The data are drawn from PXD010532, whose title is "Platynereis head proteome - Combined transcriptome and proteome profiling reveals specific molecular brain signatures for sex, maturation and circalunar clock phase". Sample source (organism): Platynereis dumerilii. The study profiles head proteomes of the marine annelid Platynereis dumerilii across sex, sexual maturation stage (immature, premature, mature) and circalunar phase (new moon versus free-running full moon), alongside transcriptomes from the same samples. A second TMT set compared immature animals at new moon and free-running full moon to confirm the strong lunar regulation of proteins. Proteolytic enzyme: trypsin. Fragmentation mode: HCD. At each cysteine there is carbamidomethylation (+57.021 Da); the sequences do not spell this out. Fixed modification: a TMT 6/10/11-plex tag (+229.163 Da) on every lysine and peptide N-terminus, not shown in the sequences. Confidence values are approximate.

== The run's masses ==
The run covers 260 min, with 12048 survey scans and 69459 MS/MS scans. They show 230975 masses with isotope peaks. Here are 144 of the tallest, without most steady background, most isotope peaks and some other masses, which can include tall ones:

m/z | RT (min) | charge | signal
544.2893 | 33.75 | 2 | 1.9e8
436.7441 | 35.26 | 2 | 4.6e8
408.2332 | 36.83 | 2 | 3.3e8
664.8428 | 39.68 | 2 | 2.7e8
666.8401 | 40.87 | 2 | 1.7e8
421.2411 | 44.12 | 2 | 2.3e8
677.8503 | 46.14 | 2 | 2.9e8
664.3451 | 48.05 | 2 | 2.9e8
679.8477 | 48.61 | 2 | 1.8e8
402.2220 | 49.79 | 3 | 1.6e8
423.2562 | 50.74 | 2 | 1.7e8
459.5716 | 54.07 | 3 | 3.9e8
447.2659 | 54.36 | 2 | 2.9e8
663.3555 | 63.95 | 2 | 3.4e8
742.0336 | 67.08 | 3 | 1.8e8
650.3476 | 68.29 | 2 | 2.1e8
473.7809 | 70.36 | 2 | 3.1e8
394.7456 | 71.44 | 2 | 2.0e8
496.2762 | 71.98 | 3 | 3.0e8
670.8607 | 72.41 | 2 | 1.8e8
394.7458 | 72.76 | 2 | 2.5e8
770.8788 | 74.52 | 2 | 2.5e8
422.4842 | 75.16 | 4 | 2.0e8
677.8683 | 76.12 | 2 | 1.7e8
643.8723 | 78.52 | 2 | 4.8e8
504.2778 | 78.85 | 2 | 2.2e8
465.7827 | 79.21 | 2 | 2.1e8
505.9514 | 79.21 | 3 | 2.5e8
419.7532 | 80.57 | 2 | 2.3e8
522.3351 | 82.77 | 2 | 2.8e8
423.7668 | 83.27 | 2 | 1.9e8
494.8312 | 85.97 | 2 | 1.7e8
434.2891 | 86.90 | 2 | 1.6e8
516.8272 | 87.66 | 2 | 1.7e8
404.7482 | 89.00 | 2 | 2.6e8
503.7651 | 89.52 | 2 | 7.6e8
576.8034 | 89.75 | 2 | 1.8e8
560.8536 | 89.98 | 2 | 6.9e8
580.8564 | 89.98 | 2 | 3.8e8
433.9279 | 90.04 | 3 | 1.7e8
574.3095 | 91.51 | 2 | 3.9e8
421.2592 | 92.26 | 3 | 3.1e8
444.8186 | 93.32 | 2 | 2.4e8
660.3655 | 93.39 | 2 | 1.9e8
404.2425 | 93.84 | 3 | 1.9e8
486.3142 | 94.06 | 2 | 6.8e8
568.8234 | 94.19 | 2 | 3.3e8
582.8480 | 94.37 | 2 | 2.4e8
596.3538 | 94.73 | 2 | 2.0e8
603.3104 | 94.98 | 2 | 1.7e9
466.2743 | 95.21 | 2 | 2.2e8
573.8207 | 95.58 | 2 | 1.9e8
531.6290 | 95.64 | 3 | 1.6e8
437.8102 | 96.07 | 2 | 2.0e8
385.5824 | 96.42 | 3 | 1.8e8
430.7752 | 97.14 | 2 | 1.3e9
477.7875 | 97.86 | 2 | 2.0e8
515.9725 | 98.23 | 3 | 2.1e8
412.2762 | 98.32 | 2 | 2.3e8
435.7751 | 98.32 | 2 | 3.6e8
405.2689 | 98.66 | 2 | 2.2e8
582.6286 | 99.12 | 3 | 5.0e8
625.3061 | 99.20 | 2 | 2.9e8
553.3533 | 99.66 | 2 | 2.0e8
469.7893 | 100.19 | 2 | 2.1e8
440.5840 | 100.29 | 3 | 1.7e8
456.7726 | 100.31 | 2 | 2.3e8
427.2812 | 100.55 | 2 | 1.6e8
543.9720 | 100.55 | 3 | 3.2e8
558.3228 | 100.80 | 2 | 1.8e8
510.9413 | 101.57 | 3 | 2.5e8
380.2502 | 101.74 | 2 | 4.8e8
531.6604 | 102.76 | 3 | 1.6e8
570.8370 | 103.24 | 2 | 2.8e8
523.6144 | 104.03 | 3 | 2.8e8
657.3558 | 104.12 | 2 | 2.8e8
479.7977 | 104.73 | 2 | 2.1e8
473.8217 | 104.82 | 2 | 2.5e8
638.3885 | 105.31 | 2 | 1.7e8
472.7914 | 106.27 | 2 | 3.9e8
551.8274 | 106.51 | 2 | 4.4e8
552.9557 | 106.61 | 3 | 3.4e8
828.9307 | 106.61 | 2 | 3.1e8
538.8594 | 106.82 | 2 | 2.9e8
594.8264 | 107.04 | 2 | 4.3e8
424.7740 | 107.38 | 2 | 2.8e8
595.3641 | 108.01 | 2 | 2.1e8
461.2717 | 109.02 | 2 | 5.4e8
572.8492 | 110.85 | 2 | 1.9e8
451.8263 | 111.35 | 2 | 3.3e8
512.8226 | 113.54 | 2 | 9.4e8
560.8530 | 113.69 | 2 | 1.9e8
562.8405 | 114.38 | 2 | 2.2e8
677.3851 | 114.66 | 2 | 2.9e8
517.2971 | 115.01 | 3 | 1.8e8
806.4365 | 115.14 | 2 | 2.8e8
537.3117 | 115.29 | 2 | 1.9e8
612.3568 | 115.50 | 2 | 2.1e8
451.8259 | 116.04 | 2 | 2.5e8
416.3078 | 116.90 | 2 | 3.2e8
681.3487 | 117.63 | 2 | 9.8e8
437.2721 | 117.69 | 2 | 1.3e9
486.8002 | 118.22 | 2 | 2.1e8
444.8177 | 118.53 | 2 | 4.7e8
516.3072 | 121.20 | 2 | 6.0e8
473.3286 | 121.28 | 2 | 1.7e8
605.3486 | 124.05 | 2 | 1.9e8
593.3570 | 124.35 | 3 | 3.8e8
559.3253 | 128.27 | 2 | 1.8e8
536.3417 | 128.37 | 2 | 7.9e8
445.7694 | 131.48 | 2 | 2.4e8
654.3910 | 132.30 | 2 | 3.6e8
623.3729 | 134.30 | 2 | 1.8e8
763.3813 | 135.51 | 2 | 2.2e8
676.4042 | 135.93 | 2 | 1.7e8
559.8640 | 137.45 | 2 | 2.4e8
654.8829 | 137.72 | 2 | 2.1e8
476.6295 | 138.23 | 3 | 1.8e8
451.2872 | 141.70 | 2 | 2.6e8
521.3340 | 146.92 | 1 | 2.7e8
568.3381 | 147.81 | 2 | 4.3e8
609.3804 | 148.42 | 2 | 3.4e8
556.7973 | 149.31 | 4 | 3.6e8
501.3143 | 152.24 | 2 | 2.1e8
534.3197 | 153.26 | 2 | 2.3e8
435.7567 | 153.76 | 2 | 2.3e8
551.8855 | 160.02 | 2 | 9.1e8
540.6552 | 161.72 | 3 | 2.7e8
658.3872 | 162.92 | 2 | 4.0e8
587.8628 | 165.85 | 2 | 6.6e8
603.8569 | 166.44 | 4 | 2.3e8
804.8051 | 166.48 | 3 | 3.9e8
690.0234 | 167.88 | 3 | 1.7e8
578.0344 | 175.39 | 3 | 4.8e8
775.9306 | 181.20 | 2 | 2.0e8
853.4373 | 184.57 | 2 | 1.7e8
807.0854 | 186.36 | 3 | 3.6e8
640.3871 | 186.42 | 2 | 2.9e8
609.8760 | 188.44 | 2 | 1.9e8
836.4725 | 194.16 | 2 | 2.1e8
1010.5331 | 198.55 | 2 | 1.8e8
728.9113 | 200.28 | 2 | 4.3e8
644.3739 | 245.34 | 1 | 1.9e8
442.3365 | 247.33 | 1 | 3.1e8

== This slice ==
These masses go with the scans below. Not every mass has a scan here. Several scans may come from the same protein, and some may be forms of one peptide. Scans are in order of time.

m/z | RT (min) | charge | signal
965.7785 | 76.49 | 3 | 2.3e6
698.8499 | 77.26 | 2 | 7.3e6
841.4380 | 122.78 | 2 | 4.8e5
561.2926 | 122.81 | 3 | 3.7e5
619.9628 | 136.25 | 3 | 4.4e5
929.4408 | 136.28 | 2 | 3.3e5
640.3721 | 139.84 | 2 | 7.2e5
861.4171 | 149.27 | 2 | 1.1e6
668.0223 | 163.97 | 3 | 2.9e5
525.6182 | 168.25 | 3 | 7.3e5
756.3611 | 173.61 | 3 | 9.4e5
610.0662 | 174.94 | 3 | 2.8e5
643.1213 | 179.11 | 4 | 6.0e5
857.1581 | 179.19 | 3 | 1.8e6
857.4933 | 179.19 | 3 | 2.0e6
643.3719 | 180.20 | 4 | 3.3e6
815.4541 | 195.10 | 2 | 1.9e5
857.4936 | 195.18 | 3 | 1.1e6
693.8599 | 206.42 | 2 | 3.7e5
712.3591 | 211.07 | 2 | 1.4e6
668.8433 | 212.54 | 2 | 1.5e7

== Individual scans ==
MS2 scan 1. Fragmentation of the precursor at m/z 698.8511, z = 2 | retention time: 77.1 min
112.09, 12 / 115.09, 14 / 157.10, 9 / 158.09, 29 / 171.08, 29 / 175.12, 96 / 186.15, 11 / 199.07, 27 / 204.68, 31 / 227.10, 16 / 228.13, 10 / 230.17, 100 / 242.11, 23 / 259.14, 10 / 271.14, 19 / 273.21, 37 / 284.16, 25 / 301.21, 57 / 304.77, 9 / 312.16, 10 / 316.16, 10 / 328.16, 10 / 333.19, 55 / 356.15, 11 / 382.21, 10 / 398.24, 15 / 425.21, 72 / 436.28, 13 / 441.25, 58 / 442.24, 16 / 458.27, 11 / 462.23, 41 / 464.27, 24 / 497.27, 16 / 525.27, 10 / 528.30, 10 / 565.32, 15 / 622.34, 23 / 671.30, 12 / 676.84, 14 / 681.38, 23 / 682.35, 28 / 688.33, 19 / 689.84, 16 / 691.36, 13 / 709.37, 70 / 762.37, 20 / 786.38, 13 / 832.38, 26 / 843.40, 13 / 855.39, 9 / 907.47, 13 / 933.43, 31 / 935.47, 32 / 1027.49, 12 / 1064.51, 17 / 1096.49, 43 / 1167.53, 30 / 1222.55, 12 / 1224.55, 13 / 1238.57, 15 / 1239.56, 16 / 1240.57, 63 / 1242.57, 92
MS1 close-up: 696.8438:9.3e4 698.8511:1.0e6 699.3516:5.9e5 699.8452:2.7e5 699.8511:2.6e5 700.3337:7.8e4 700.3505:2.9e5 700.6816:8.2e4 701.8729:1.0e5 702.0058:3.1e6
Fragment ions: 175.12 y1; 333.19 y3; 462.23 y4; 688.33 y6; 832.38 y8; 933.43 y9; 1096.49 y10; 301.21 b1; 464.27 b2; 565.32 b3; 622.34 b4; 709.37 b5; 935.47 b7; 1064.51 b8; 158.09 y1-NH3; 259.14 y2-NH3; 316.16 y3-NH3; 671.30 y6-NH3; 691.36 b5-H2O; 273.21 a1; 436.28 a2; 681.38 a5; 907.47 a7; 689.84 precursor-H2O²⁺; 227.10 int. PE; 242.11 int. GSP; 356.15 int. PEE; 112.09 imm R-NH3; 230.17 tag ion
Candidate sequences:
1) AYTGSPEEGTR (confidence 99%)
Protein: Fatty acid binding protein (A0A411F685, Platynereis dumerilii)

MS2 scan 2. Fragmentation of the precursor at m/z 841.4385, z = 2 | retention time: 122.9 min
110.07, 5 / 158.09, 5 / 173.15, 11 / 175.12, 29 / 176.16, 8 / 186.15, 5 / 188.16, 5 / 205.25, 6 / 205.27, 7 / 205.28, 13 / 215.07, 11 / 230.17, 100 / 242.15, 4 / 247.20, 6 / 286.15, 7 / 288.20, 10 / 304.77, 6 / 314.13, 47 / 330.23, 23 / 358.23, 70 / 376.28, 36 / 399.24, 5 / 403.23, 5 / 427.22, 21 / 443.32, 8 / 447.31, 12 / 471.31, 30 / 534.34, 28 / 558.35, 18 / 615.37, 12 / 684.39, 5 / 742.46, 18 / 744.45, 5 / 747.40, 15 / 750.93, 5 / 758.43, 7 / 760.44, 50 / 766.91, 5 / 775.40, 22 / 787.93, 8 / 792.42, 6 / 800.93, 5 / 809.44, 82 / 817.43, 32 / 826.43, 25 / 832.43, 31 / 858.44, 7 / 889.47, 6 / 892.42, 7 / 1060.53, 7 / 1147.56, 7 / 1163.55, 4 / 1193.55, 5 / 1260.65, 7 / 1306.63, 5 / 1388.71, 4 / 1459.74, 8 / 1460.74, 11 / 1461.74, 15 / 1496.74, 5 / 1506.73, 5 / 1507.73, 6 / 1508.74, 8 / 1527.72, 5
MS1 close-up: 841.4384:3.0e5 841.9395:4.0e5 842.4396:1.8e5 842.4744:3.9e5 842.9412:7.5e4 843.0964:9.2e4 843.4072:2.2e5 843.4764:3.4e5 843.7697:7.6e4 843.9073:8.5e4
Fragment ions: 376.28 y1; 447.31 y2; 534.34 y3; 760.44 y5; 358.23 b1; 471.31 b2; 558.35 b3; 615.37 b4; 775.40 b5; 889.47 y6-H2O; 1060.53 y8-CH4SO; 1147.56 y9-CH4SO; 1193.55 y9-H2O; 1260.65 y10-CH4SO; 1306.63 y10-H2O; 858.44 b6-CH4SO; 330.23 a1; 443.32 a2; 747.40 a5; 809.44 precursor-CH4SO²⁺; 832.43 precursor-H2O²⁺; 314.13 int. PES; 230.17 tag ion
Candidate sequences:
1) QLSGCM[+15.9949]PESAK (confidence 99%)
Protein: Ependymin-related protein 4.10 (A0A411F674, Platynereis dumerilii)

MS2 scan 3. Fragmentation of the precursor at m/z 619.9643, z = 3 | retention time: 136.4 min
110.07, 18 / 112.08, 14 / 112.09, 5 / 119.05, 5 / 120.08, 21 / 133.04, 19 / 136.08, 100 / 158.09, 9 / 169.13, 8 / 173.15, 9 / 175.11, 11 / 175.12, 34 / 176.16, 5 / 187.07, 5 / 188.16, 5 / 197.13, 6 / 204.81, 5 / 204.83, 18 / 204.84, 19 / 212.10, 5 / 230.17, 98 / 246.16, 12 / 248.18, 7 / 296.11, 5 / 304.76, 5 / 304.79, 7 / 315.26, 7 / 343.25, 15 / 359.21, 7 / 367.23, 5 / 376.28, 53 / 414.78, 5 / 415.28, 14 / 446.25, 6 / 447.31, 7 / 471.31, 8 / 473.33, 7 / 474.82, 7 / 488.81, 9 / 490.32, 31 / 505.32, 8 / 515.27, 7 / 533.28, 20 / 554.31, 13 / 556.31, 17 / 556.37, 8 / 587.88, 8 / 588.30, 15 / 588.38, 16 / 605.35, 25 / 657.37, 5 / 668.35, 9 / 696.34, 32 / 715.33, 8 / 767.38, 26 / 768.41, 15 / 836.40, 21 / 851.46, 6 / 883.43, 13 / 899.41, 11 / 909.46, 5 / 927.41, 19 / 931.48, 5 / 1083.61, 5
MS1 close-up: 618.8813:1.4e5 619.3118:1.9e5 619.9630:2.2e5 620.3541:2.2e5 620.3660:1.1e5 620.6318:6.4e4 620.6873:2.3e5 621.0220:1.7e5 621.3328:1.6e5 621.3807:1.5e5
Fragment ions: 376.28 y1; 490.32 y2; 605.35 y3; 768.41 y4; 931.48 y5; 359.21 b1; 446.25 b2; 533.28 b3; 696.34 b4; 767.38 b5; 927.41 b6; 515.27 b3-H2O; 668.35 a4; 899.41 a6; 133.04 imm C(cam); 136.08 imm Y; 230.17 tag ion
Candidate sequences:
1) ESSYACYYDNK (confidence 99%)
Protein: Hemoglobinase (A0A0A7MA39, Platynereis dumerilii) (or a close relative)

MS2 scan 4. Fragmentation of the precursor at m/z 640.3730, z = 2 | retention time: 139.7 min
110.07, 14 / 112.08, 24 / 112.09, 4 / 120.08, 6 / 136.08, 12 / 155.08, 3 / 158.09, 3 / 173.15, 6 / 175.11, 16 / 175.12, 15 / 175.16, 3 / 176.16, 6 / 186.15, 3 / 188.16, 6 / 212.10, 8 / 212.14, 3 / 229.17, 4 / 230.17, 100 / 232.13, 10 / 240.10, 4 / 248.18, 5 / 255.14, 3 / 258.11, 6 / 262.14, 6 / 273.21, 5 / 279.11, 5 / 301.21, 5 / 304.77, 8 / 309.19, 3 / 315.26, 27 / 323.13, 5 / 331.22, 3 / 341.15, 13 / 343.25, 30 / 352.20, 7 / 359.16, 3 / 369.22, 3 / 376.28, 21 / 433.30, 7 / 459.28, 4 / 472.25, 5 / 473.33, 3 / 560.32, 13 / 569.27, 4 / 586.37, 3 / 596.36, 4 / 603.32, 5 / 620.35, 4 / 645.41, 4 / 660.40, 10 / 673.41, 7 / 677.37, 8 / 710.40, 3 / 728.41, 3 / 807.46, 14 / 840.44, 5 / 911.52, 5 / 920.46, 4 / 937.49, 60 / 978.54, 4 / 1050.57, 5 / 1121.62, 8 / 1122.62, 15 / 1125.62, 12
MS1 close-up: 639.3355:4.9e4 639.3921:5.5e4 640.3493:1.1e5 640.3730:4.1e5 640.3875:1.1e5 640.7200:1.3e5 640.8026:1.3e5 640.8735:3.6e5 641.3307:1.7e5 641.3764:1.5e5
Fragment ions: no assignments
Candidate sequences: unassigned

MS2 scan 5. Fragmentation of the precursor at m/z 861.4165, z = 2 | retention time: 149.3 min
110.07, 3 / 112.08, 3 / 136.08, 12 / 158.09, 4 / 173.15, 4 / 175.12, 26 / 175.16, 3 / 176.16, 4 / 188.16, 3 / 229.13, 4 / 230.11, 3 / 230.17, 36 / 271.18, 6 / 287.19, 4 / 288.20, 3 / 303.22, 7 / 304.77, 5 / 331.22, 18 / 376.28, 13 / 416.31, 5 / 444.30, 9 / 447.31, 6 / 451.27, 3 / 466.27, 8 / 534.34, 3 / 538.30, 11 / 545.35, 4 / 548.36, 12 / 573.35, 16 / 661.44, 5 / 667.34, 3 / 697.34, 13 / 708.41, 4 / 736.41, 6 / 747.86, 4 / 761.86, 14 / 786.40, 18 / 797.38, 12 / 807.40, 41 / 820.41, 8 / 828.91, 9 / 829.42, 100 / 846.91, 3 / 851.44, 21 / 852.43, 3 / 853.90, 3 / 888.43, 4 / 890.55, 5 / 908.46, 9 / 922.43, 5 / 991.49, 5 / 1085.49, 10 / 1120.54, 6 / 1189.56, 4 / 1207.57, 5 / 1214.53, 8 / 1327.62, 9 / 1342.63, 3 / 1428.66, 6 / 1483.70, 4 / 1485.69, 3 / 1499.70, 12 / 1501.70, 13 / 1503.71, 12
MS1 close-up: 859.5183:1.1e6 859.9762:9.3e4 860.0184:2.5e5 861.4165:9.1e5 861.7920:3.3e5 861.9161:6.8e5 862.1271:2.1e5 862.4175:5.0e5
Fragment ions: 175.12 y1; 288.20 y2; 451.27 y3; 538.30 y4; 667.34 y5; 331.22 b1; 444.30 b2; 573.35 b3; 736.41 b4; 851.44 b5; 908.46 b6; 158.09 y1-NH3; 271.18 y2-NH3; 807.40 y7-CH4SO; 922.43 y8-CH4SO; 1085.49 y9-CH4SO; 1214.53 y10-CH4SO; 1327.62 y11-CH4SO; 991.49 b7-CH4SO; 1120.54 b8-CH4SO; 1207.57 b9-CH4SO; 303.22 a1; 416.31 a2; 545.35 a3; 708.41 a4; 829.42 precursor-CH4SO²⁺; 136.08 imm Y; 230.17 tag ion
Candidate sequences:
1) TIEYDGM[+15.9949]ESYLR (confidence 99%)
Protein: Fatty acid binding protein (A0A411F685, Platynereis dumerilii)

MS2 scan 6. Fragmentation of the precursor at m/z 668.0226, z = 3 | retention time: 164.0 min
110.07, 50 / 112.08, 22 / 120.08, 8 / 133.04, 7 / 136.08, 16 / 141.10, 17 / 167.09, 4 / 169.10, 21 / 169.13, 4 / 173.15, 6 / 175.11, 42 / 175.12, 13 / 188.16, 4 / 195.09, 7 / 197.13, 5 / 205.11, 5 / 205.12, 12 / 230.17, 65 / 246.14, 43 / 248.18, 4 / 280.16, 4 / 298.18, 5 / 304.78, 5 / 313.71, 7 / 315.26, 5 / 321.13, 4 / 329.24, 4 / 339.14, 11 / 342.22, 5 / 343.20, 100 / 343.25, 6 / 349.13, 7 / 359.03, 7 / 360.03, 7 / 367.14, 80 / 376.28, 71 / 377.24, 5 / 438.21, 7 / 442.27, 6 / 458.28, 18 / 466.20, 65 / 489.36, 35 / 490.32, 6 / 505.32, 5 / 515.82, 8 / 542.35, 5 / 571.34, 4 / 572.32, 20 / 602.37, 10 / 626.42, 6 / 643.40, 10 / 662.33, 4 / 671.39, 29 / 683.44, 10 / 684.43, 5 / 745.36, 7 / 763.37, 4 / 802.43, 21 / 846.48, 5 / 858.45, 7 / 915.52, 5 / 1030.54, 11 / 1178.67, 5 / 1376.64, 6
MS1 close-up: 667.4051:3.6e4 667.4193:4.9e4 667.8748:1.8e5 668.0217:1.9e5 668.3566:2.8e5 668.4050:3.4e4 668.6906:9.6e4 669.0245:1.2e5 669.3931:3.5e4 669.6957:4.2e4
Fragment ions: 376.28 y1; 489.36 y2; 626.42 y3; 313.71 y3²⁺; 683.44 y4; 342.22 y4²⁺; 343.25 b1; 458.28 b2; 572.32 b3; 671.39 b4; 802.43 b5; 915.52 b6; 1030.54 b7; 1376.64 b10; 315.26 a1; 643.40 a4; 110.07 imm H; 133.04 imm C(cam); 230.17 tag ion
Candidate sequences:
1) LDNVMLDCEGHIK (confidence 99%)
Protein: protein kinase C (A0A8F3BYU0, Platynereis dumerilii)

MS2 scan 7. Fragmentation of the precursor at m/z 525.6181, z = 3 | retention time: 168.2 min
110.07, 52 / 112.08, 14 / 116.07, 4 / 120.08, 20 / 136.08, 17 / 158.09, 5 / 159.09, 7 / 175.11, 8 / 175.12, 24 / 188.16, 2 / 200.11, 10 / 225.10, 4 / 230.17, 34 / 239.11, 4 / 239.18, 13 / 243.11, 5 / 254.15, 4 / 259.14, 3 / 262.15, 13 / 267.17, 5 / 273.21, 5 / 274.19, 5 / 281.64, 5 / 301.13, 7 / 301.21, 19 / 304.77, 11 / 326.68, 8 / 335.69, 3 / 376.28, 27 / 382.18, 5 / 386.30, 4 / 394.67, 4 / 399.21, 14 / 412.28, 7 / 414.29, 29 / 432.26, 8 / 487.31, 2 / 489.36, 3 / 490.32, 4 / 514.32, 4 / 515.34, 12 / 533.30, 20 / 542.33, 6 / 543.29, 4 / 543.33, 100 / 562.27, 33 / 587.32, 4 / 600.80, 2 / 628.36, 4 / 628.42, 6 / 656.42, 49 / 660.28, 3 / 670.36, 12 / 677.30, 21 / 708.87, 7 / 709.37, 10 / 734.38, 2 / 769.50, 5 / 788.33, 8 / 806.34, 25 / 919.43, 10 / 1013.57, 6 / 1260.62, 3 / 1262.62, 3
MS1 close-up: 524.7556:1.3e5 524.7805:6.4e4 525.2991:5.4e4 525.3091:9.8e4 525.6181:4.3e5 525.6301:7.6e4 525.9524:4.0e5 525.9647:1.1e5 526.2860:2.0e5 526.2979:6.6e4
Fragment ions: 175.12 y1; 262.15 y2; 399.21 y3; 200.11 y3²⁺; 562.27 y4; 281.64 y4²⁺; 677.30 y5; 806.34 y6; 919.43 y7; 301.21 b1; 414.29 b2; 543.33 b3; 656.42 b4; 769.50 b5; 1013.57 b7; 158.09 y1-NH3; 382.18 y3-NH3; 660.28 y5-NH3; 788.33 y6-H2O; 394.67 y6-H2O²⁺; 273.21 a1; 386.30 a2; 515.34 a3; 628.42 a4; 225.10 int. HS; 301.13 int. YH; 110.07 imm H; 136.08 imm Y; 230.17 tag ion
Candidate sequences:
1) ALELLEDYHSR (confidence 99%)
Protein: Dlg (A0A2H5BFB1, Platynereis dumerilii)

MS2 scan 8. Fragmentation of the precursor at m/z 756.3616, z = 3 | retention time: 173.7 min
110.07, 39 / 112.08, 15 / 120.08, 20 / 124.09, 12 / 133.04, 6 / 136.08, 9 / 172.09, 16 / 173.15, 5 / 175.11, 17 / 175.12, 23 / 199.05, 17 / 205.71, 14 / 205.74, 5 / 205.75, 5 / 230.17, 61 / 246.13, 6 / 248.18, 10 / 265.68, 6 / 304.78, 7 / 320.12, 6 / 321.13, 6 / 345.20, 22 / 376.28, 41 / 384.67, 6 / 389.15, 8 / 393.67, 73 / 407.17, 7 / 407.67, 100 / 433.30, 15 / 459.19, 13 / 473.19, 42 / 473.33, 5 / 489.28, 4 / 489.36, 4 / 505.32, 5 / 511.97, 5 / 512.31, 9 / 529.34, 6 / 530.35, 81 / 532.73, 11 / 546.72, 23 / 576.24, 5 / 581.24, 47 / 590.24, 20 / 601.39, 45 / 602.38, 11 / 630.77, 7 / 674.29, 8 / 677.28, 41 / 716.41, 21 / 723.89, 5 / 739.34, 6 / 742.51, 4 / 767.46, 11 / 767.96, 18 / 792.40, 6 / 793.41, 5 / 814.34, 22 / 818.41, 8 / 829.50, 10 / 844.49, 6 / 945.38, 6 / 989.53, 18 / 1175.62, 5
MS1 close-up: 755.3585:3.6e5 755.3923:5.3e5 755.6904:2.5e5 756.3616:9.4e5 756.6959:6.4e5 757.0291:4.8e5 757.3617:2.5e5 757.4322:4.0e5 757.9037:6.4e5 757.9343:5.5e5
Fragment ions: 376.28 y1; 433.30 y2; 530.35 y3; 265.68 y3²⁺; 601.39 y4; 716.41 y5; 829.50 y6; 989.53 y7; 345.20 b1; 677.28 b4; 814.34 b5; 407.67 b5²⁺; 945.38 b6; 473.19 b6²⁺; 546.72 b7²⁺; 590.24 b8²⁺; 581.24 b8-H2O²⁺; 630.77 b9-H2O²⁺; 389.15 int. CLD; 110.07 imm H; 120.08 imm F; 133.04 imm C(cam); 230.17 tag ion
Candidate sequences:
1) N[+0.9840]GCDHMFSVCLDAPGK (confidence 99%)
Protein: Delta-like protein (A0A1C6ZZW9, Platynereis dumerilii)

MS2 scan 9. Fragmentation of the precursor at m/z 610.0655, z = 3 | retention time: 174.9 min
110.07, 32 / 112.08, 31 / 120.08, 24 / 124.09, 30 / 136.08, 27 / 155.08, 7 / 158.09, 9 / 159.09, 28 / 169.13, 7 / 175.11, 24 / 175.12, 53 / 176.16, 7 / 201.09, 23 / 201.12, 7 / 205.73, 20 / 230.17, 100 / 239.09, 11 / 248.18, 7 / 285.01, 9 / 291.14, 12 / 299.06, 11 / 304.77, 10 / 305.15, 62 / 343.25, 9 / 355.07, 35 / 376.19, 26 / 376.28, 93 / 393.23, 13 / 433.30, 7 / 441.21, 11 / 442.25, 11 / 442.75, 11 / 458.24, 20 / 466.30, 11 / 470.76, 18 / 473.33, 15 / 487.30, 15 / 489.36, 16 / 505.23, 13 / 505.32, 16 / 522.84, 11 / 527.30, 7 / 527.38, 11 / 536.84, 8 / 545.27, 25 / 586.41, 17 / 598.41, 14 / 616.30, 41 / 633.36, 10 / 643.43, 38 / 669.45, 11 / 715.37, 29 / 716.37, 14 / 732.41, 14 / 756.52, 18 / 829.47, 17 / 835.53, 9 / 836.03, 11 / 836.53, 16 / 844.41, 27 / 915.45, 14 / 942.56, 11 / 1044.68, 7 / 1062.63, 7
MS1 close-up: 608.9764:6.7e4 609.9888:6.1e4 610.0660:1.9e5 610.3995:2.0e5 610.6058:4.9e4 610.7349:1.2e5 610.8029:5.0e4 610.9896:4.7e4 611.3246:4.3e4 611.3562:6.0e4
Fragment ions: 376.28 y1; 489.36 y2; 586.41 y3; 643.43 y4; 756.52 y5; 393.23 b1; 536.84 b7²⁺; 633.36 b3-NH3; 829.47 b5-NH3; 942.56 b6-NH3; 136.08 imm Y; 230.17 tag ion
Candidate sequences:
1) YTRPVIILGPLK (confidence 99%)
Protein: Dlg (A0A2H5BFB1, Platynereis dumerilii)

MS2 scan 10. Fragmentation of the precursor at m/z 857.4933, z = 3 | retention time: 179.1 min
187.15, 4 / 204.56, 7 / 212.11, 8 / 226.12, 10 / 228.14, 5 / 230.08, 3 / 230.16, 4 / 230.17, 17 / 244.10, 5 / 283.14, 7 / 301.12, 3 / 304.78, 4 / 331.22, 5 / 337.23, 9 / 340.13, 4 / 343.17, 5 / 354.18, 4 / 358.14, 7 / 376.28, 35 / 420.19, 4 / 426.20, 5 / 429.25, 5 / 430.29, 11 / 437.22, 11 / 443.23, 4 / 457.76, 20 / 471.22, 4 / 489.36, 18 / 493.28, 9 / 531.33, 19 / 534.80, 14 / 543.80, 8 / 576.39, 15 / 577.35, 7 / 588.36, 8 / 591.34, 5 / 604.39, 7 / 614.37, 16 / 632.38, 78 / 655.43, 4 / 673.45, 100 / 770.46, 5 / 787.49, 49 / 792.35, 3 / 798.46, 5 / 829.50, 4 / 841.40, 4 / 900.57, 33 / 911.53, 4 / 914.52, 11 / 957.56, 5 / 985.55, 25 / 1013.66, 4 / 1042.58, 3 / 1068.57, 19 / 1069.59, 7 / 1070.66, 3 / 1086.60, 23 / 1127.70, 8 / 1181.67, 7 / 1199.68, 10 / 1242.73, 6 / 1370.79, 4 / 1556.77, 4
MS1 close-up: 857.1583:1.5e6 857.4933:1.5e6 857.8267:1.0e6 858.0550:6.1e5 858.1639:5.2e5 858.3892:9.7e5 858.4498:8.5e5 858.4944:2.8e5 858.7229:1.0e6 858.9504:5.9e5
Fragment ions: 376.28 y1; 489.36 y2; 576.39 y3; 673.45 y4; 787.49 y5; 900.57 y6; 1013.66 y7; 1127.70 y9; 1242.73 y10; 1370.79 y11; 430.29 b2; 531.33 b3; 632.38 b4; 914.52 b7; 985.55 b8; 1086.60 b9; 1199.68 b10; 655.43 y4-H2O; 770.46 y5-NH3; 614.37 b4-H2O; 1181.67 b10-H2O; 604.39 a4; 957.56 a8; 358.14 int. QN[+0.9840]GG
Candidate sequences:
1) TVTTPQGATIQN[+0.9840]GGIINPSLK as its M+1 isotope (confidence 90%)
Protein: Ependymin-related protein 4.10 (A0A411F674, Platynereis dumerilii)

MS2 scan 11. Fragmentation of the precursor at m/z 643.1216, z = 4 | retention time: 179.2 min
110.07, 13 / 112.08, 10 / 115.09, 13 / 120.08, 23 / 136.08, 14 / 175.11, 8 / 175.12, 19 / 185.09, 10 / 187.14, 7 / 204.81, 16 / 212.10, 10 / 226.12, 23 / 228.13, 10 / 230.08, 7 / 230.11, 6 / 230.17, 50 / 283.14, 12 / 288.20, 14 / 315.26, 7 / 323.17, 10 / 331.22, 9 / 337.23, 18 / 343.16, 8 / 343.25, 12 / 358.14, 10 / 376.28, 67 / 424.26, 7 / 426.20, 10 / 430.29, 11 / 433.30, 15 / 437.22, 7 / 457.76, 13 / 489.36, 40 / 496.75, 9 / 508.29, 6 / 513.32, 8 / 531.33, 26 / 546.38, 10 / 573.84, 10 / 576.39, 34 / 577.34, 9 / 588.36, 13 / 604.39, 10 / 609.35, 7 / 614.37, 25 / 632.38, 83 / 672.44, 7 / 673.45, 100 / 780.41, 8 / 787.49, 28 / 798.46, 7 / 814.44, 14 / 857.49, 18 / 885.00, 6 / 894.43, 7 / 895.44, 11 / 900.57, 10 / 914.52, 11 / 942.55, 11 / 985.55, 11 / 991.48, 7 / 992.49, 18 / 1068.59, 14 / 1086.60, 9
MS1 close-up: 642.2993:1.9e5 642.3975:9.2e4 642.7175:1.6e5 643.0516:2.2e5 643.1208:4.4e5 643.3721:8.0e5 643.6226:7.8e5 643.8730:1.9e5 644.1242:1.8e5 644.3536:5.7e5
Fragment ions: 376.28 y1; 489.36 y2; 576.39 y3; 673.45 y4; 337.23 y4²⁺; 787.49 y5; 900.57 y6; 331.22 b1; 430.29 b2; 531.33 b3; 632.38 b4; 857.49 b6; 914.52 b7; 985.55 b8; 1086.60 b9; 513.32 b3-H2O; 614.37 b4-H2O; 1068.59 b9-H2O; 604.39 a4; 185.09 int. PS; 212.10 int. NP; 226.12 int. PQ; 228.13 int. IN; 230.08 int. N[+0.9840]GG; 230.11 int. GAT; 283.14 int. PQG; 343.16 int. N[+0.9840]GGI; 358.14 int. QN[+0.9840]GG; 230.17 tag ion
Candidate sequences:
1) TVTTPQGATIQN[+0.9840]GGIINPSLK (confidence 85%)
2) something else (confidence 15%)
Protein: Ependymin-related protein 4.10 (A0A411F674, Platynereis dumerilii)

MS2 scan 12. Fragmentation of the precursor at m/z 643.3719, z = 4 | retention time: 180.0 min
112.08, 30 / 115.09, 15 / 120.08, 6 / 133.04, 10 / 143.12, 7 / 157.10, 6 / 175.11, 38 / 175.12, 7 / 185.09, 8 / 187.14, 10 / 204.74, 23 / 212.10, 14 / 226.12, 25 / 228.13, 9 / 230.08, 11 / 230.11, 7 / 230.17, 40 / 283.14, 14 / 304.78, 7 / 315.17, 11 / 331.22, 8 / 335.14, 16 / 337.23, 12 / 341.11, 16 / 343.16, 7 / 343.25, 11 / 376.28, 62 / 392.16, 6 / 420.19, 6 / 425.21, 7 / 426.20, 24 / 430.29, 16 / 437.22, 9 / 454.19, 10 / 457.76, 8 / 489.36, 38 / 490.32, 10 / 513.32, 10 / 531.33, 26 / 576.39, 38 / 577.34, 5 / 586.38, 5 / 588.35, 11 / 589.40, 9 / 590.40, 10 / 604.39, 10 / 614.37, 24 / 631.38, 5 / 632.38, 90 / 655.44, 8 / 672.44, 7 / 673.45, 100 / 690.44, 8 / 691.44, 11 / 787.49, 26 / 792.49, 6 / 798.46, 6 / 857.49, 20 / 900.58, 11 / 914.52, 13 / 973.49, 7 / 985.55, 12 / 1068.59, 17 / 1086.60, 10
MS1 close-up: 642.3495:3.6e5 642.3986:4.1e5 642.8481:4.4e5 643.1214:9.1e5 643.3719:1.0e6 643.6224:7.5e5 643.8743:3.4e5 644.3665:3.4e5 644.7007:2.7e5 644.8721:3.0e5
Fragment ions: 376.28 y1; 489.36 y2; 576.39 y3; 673.45 y4; 337.23 y4²⁺; 787.49 y5; 900.58 y6; 331.22 b1; 430.29 b2; 531.33 b3; 632.38 b4; 857.49 b6; 914.52 b7; 985.55 b8; 1086.60 b9; 655.44 y4-H2O; 513.32 b3-H2O; 614.37 b4-H2O; 1068.59 b9-H2O; 604.39 a4; 157.10 int. PS-CO; 185.09 int. PS; 212.10 int. NP; 226.12 int. PQ; 228.13 int. IN; 230.08 int. N[+0.9840]GG; 230.11 int. GAT; 283.14 int. PQG; 343.16 int. N[+0.9840]GGI; 230.17 tag ion
Candidate sequences:
1) TVTTPQGATIQN[+0.9840]GGIINPSLK as its M+1 isotope (confidence 85%)
2) something else (confidence 15%)
Protein: Ependymin-related protein 4.10 (A0A411F674, Platynereis dumerilii)

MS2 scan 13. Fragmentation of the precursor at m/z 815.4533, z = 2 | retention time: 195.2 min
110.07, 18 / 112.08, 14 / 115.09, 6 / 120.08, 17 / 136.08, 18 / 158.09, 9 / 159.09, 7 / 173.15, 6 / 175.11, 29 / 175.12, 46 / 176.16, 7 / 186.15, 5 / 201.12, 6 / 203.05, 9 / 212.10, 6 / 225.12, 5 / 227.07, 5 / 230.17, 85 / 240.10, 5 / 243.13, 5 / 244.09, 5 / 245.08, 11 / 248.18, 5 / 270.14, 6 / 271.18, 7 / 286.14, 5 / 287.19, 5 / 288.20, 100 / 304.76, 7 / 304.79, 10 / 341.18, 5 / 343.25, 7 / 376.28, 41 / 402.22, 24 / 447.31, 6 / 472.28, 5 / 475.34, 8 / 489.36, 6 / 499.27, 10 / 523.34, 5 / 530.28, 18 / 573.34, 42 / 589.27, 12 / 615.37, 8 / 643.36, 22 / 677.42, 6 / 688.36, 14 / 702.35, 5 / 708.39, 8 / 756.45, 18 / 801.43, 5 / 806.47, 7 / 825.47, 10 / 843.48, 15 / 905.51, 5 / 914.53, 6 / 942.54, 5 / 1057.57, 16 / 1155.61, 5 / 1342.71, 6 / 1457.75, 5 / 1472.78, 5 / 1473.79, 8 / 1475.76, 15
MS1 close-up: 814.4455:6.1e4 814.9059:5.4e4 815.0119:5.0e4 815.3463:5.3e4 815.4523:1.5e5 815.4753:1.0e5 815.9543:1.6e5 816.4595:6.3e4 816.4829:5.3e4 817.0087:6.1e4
Fragment ions: 175.12 y1; 288.20 y2; 573.34 y5; 688.36 y6; 287.19 b1; 402.22 b2; 530.28 b3; 643.36 b4; 756.45 b5; 843.48 b6; 942.54 b7; 1057.57 b8; 1342.71 b11; 158.09 y1-NH3; 271.18 y2-NH3; 825.47 b6-H2O; 615.37 a4; 201.12 int. LS; 244.09 int. DQ; 286.14 int. N[+0.9840]GI; 230.17 tag ion
Candidate sequences:
1) GDQLLSVN[+0.9840]GIDLR (confidence 99%)
Protein: Dlg (A0A2H5BFB1, Platynereis dumerilii)

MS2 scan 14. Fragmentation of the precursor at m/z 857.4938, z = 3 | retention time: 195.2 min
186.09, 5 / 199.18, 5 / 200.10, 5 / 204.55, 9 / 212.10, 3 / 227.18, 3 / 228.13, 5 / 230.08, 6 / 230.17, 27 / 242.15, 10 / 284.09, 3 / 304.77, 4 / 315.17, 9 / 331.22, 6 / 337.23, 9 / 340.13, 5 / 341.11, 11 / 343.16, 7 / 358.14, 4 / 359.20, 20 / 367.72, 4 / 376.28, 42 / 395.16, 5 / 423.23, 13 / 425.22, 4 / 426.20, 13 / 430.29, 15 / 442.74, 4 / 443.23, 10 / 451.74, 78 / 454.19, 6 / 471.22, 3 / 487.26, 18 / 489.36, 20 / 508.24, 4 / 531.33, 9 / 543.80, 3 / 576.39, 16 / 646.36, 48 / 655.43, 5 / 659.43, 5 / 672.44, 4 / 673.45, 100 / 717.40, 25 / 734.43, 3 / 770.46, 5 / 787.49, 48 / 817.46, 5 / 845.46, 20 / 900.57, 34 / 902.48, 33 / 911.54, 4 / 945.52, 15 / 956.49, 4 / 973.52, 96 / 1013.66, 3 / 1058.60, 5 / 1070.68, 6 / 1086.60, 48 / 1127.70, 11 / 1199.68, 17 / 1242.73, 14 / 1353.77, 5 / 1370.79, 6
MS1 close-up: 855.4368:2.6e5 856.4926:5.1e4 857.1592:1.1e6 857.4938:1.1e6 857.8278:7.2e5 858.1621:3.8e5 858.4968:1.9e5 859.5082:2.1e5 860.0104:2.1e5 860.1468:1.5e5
Fragment ions: 376.28 y1; 489.36 y2; 576.39 y3; 673.45 y4; 337.23 y4²⁺; 787.49 y5; 900.57 y6; 1013.66 y7; 1070.68 y8; 1127.70 y9; 1242.73 y10; 1370.79 y11; 331.22 b1; 430.29 b2; 531.33 b3; 1086.60 b9; 1199.68 b10; 655.43 y4-H2O; 770.46 y5-NH3; 1353.77 y11-NH3; 1058.60 a9; 186.09 int. QG; 199.18 int. II-CO; 212.10 int. NP; 227.18 int. II; 228.13 int. IN; 230.08 int. N[+0.9840]GG; 242.15 int. IQ; 343.16 int. N[+0.9840]GGI; 358.14 int. QN[+0.9840]GG; 230.17 tag ion
Candidate sequences:
1) TVTTPQGATIQN[+0.9840]GGIINPSLK as its M+1 isotope (confidence 90%)
Protein: Ependymin-related protein 4.10 (A0A411F674, Platynereis dumerilii)

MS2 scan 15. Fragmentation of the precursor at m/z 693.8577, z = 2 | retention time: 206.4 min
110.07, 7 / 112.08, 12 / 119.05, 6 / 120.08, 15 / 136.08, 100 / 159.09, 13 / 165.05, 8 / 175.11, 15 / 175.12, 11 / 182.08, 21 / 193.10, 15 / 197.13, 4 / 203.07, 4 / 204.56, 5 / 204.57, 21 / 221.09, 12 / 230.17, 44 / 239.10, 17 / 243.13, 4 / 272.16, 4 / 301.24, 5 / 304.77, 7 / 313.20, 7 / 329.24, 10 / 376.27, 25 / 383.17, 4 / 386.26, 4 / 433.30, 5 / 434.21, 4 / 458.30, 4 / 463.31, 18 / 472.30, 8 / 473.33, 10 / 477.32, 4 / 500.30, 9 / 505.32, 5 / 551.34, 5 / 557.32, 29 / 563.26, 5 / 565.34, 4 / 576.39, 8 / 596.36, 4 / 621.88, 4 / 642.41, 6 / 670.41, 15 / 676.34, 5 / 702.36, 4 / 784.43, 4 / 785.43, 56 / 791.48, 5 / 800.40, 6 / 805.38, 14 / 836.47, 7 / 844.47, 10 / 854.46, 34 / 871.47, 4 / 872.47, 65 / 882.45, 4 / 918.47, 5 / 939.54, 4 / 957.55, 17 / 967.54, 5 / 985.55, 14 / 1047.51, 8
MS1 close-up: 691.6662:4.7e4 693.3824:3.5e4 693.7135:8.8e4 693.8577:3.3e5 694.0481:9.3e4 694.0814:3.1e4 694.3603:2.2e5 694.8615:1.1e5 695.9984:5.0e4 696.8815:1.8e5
Fragment ions: 182.08 y1; 239.10 y2; 329.24 b1; 386.26 b2; 500.30 b3; 557.32 b4; 670.41 b5; 785.43 b6; 872.47 b7; 985.55 b8; 221.09 y2-H2O; 854.46 b7-H2O; 967.54 b8-H2O; 301.24 a1; 642.41 a5; 844.47 a7; 957.55 a8; 203.07 int. DS; 136.08 imm Y; 230.17 tag ion
Candidate sequences:
1) VGNGLDSIYGY (confidence 99%)
Protein: Ependymin-related protein 4.10 (A0A411F674, Platynereis dumerilii)

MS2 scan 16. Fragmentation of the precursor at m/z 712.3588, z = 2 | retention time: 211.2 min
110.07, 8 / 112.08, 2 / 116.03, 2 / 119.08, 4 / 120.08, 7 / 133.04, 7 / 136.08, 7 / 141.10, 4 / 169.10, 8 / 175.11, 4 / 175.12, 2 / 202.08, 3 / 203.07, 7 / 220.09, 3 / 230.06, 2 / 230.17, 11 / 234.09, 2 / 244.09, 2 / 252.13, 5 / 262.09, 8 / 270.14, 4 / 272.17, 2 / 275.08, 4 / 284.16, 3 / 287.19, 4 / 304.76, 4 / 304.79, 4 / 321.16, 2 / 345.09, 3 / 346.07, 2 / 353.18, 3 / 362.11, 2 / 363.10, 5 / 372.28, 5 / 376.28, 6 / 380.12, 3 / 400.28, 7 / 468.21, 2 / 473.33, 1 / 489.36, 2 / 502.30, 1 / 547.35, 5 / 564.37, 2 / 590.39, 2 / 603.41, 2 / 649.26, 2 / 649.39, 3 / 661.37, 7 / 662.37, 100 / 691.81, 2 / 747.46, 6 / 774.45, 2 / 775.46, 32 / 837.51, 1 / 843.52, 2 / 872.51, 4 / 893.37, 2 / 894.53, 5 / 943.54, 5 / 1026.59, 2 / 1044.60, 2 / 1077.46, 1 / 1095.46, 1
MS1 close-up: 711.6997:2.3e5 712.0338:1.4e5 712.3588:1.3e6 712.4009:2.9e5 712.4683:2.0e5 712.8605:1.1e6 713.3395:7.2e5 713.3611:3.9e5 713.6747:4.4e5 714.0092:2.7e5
Fragment ions: 220.09 y2; 380.12 y3; 649.26 y6; 287.19 b1; 400.28 b2; 547.35 b3; 662.37 b4; 775.46 b5; 872.51 b6; 943.54 b7; 1044.60 b8; 202.08 y2-H2O; 203.07 y2-NH3; 362.11 y3-H2O; 363.10 y3-NH3; 1026.59 b8-H2O; 372.28 a2; 747.46 a5; 141.10 int. PA-CO; 169.10 int. PA; 234.09 int. TC-CO; 252.13 int. PAT-H2O; 262.09 int. TC; 270.14 int. PAT; 275.08 int. CN; 120.08 imm F; 133.04 imm C(cam); 230.17 tag ion
Candidate sequences:
1) GIFDIPATCNS (confidence 99%)
Protein: Ependymin-related protein 4.10 (A0A411F674, Platynereis dumerilii)

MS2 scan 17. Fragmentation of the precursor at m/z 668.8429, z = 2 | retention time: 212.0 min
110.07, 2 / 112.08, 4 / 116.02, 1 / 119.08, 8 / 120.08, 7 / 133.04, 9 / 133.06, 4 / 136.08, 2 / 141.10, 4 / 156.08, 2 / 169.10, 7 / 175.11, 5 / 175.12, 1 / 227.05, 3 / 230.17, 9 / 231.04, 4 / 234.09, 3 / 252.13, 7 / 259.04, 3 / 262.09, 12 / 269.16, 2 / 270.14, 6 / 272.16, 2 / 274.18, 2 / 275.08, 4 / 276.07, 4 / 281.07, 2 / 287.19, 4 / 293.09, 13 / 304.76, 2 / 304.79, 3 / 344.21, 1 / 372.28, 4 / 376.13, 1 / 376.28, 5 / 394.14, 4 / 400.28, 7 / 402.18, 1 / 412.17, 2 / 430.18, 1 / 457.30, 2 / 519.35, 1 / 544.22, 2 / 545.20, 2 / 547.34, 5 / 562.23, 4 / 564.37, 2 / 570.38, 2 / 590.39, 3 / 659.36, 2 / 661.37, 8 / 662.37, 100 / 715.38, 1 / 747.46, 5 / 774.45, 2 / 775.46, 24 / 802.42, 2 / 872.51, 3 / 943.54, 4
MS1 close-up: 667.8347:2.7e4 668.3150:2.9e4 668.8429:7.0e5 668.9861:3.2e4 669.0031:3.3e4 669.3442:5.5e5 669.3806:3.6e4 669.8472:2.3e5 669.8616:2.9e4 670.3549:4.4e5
Against scan 16, this peptide measures about 87.03 Da lighter. The peaks in common include scan 16's b1, b2, b3, b4, b5, b6 and b7. Moved by the same mass: that scan's y2 to 133.06 (y1 here), y3 to 293.09 (y2 here), y6 to 562.23 (y5 here).
Fragment ions: 133.06 y1; 293.09 y2; 394.14 y3; 562.23 y5; 287.19 b1; 400.28 b2; 547.34 b3; 662.37 b4; 775.46 b5; 872.51 b6; 943.54 b7; 275.08 y2-H2O; 276.07 y2-NH3; 376.13 y3-H2O; 544.22 y5-H2O; 545.20 y5-NH3; 372.28 a2; 519.35 a3; 747.46 a5; 141.10 int. PA-CO; 169.10 int. PA; 234.09 int. TC-CO; 252.13 int. PAT-H2O; 262.09 int. TC; 270.14 int. PAT; 430.18 int. PATC; 120.08 imm F; 133.04 imm C(cam); 230.17 tag ion
Candidate sequences:
1) GIFDIPATCN (confidence 99%)
Protein: Ependymin-related protein 4.10 (A0A411F674, Platynereis dumerilii)

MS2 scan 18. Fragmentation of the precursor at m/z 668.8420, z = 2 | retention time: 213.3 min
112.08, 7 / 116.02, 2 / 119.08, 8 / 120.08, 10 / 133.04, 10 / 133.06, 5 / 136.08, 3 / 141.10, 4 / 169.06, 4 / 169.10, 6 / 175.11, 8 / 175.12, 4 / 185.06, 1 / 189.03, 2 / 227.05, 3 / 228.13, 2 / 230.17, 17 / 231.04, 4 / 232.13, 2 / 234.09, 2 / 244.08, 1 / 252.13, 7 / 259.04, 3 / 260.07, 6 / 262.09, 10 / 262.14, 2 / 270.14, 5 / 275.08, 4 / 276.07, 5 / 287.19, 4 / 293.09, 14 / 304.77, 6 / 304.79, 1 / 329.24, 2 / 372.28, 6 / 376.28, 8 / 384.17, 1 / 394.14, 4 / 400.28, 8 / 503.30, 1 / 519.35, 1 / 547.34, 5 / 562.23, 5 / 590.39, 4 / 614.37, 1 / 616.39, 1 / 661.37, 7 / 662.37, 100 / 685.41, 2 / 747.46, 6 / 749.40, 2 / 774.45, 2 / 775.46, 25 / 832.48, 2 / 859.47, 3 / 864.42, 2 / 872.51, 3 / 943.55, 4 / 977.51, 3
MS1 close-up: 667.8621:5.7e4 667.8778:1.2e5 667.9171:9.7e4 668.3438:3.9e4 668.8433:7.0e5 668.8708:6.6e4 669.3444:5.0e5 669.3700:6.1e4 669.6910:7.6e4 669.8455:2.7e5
The same precursor as scan 17. Shared peaks include scan 17's b4, b5, b6, b7, y1, y2, y3 and y5.
Fragment ions: 133.06 y1; 293.09 y2; 394.14 y3; 562.23 y5; 287.19 b1; 400.28 b2; 547.34 b3; 662.37 b4; 775.46 b5; 872.51 b6; 943.55 b7; 275.08 y2-H2O; 276.07 y2-NH3; 372.28 a2; 519.35 a3; 747.46 a5; 141.10 int. PA-CO; 169.10 int. PA; 234.09 int. TC-CO; 244.08 int. TC-H2O; 252.13 int. PAT-H2O; 262.09 int. TC; 270.14 int. PAT; 120.08 imm F; 133.04 imm C(cam); 230.17 tag ion
Candidate sequences:
1) GIFDIPATCN (confidence 99%)
Protein: Ependymin-related protein 4.10 (A0A411F674, Platynereis dumerilii)

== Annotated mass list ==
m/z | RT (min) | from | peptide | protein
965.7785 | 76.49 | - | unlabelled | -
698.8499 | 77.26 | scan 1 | AYTGSPEEGTR | Fatty acid binding protein (A0A411F685)
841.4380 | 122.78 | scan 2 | QLSGCM[+15.9949]PESAK | Ependymin-related protein 4.10 (A0A411F674)
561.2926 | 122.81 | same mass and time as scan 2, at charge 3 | QLSGCM[+15.9949]PESAK | Ependymin-related protein 4.10 (A0A411F674)
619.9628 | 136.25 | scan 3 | ESSYACYYDNK | Hemoglobinase (A0A0A7MA39) (or a close relative)
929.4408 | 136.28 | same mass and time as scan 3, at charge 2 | ESSYACYYDNK | Hemoglobinase (A0A0A7MA39) (or a close relative)
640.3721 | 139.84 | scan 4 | unlabelled | -
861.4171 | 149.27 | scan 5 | TIEYDGM[+15.9949]ESYLR | Fatty acid binding protein (A0A411F685)
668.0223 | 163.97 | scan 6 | LDNVMLDCEGHIK | protein kinase C (A0A8F3BYU0)
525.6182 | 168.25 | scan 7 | ALELLEDYHSR | Dlg (A0A2H5BFB1)
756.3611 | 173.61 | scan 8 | N[+0.9840]GCDHMFSVCLDAPGK | Delta-like protein (A0A1C6ZZW9)
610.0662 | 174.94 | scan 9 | YTRPVIILGPLK | Dlg (A0A2H5BFB1)
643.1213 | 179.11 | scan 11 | TVTTPQGATIQN[+0.9840]GGIINPSLK | Ependymin-related protein 4.10 (A0A411F674)
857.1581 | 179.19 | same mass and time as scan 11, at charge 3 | TVTTPQGATIQN[+0.9840]GGIINPSLK | Ependymin-related protein 4.10 (A0A411F674)
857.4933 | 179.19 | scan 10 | TVTTPQGATIQN[+0.9840]GGIINPSLK as its M+1 isotope | Ependymin-related protein 4.10 (A0A411F674)
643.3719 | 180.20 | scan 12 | TVTTPQGATIQN[+0.9840]GGIINPSLK as its M+1 isotope | Ependymin-related protein 4.10 (A0A411F674)
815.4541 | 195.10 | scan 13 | GDQLLSVN[+0.9840]GIDLR | Dlg (A0A2H5BFB1)
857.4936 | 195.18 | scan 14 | TVTTPQGATIQN[+0.9840]GGIINPSLK as its M+1 isotope | Ependymin-related protein 4.10 (A0A411F674)
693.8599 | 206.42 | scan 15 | VGNGLDSIYGY | Ependymin-related protein 4.10 (A0A411F674)
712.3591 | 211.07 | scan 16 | GIFDIPATCNS | Ependymin-related protein 4.10 (A0A411F674)
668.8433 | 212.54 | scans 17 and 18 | GIFDIPATCN | Ependymin-related protein 4.10 (A0A411F674)

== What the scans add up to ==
- Scans 1 and 5: 2 peptides of Fatty acid binding protein (A0A411F685, Platynereis dumerilii). These scans cover residues 12-23 and 122-132 of its 137 residues.
- Scans 2, 10, 11, 12, 14, 15, 16, 17 and 18: 5 peptides of Ependymin-related protein 4.10 (A0A411F674, Platynereis dumerilii). These scans cover residues 112-122, 129-139, 168-188 and 193-203 of its 227 residues.
- Scans 7, 9 and 13: 3 peptides of Dlg (A0A2H5BFB1, Platynereis dumerilii). These scans cover residues 11-21, 445-457 and 694-705 of its 886 residues.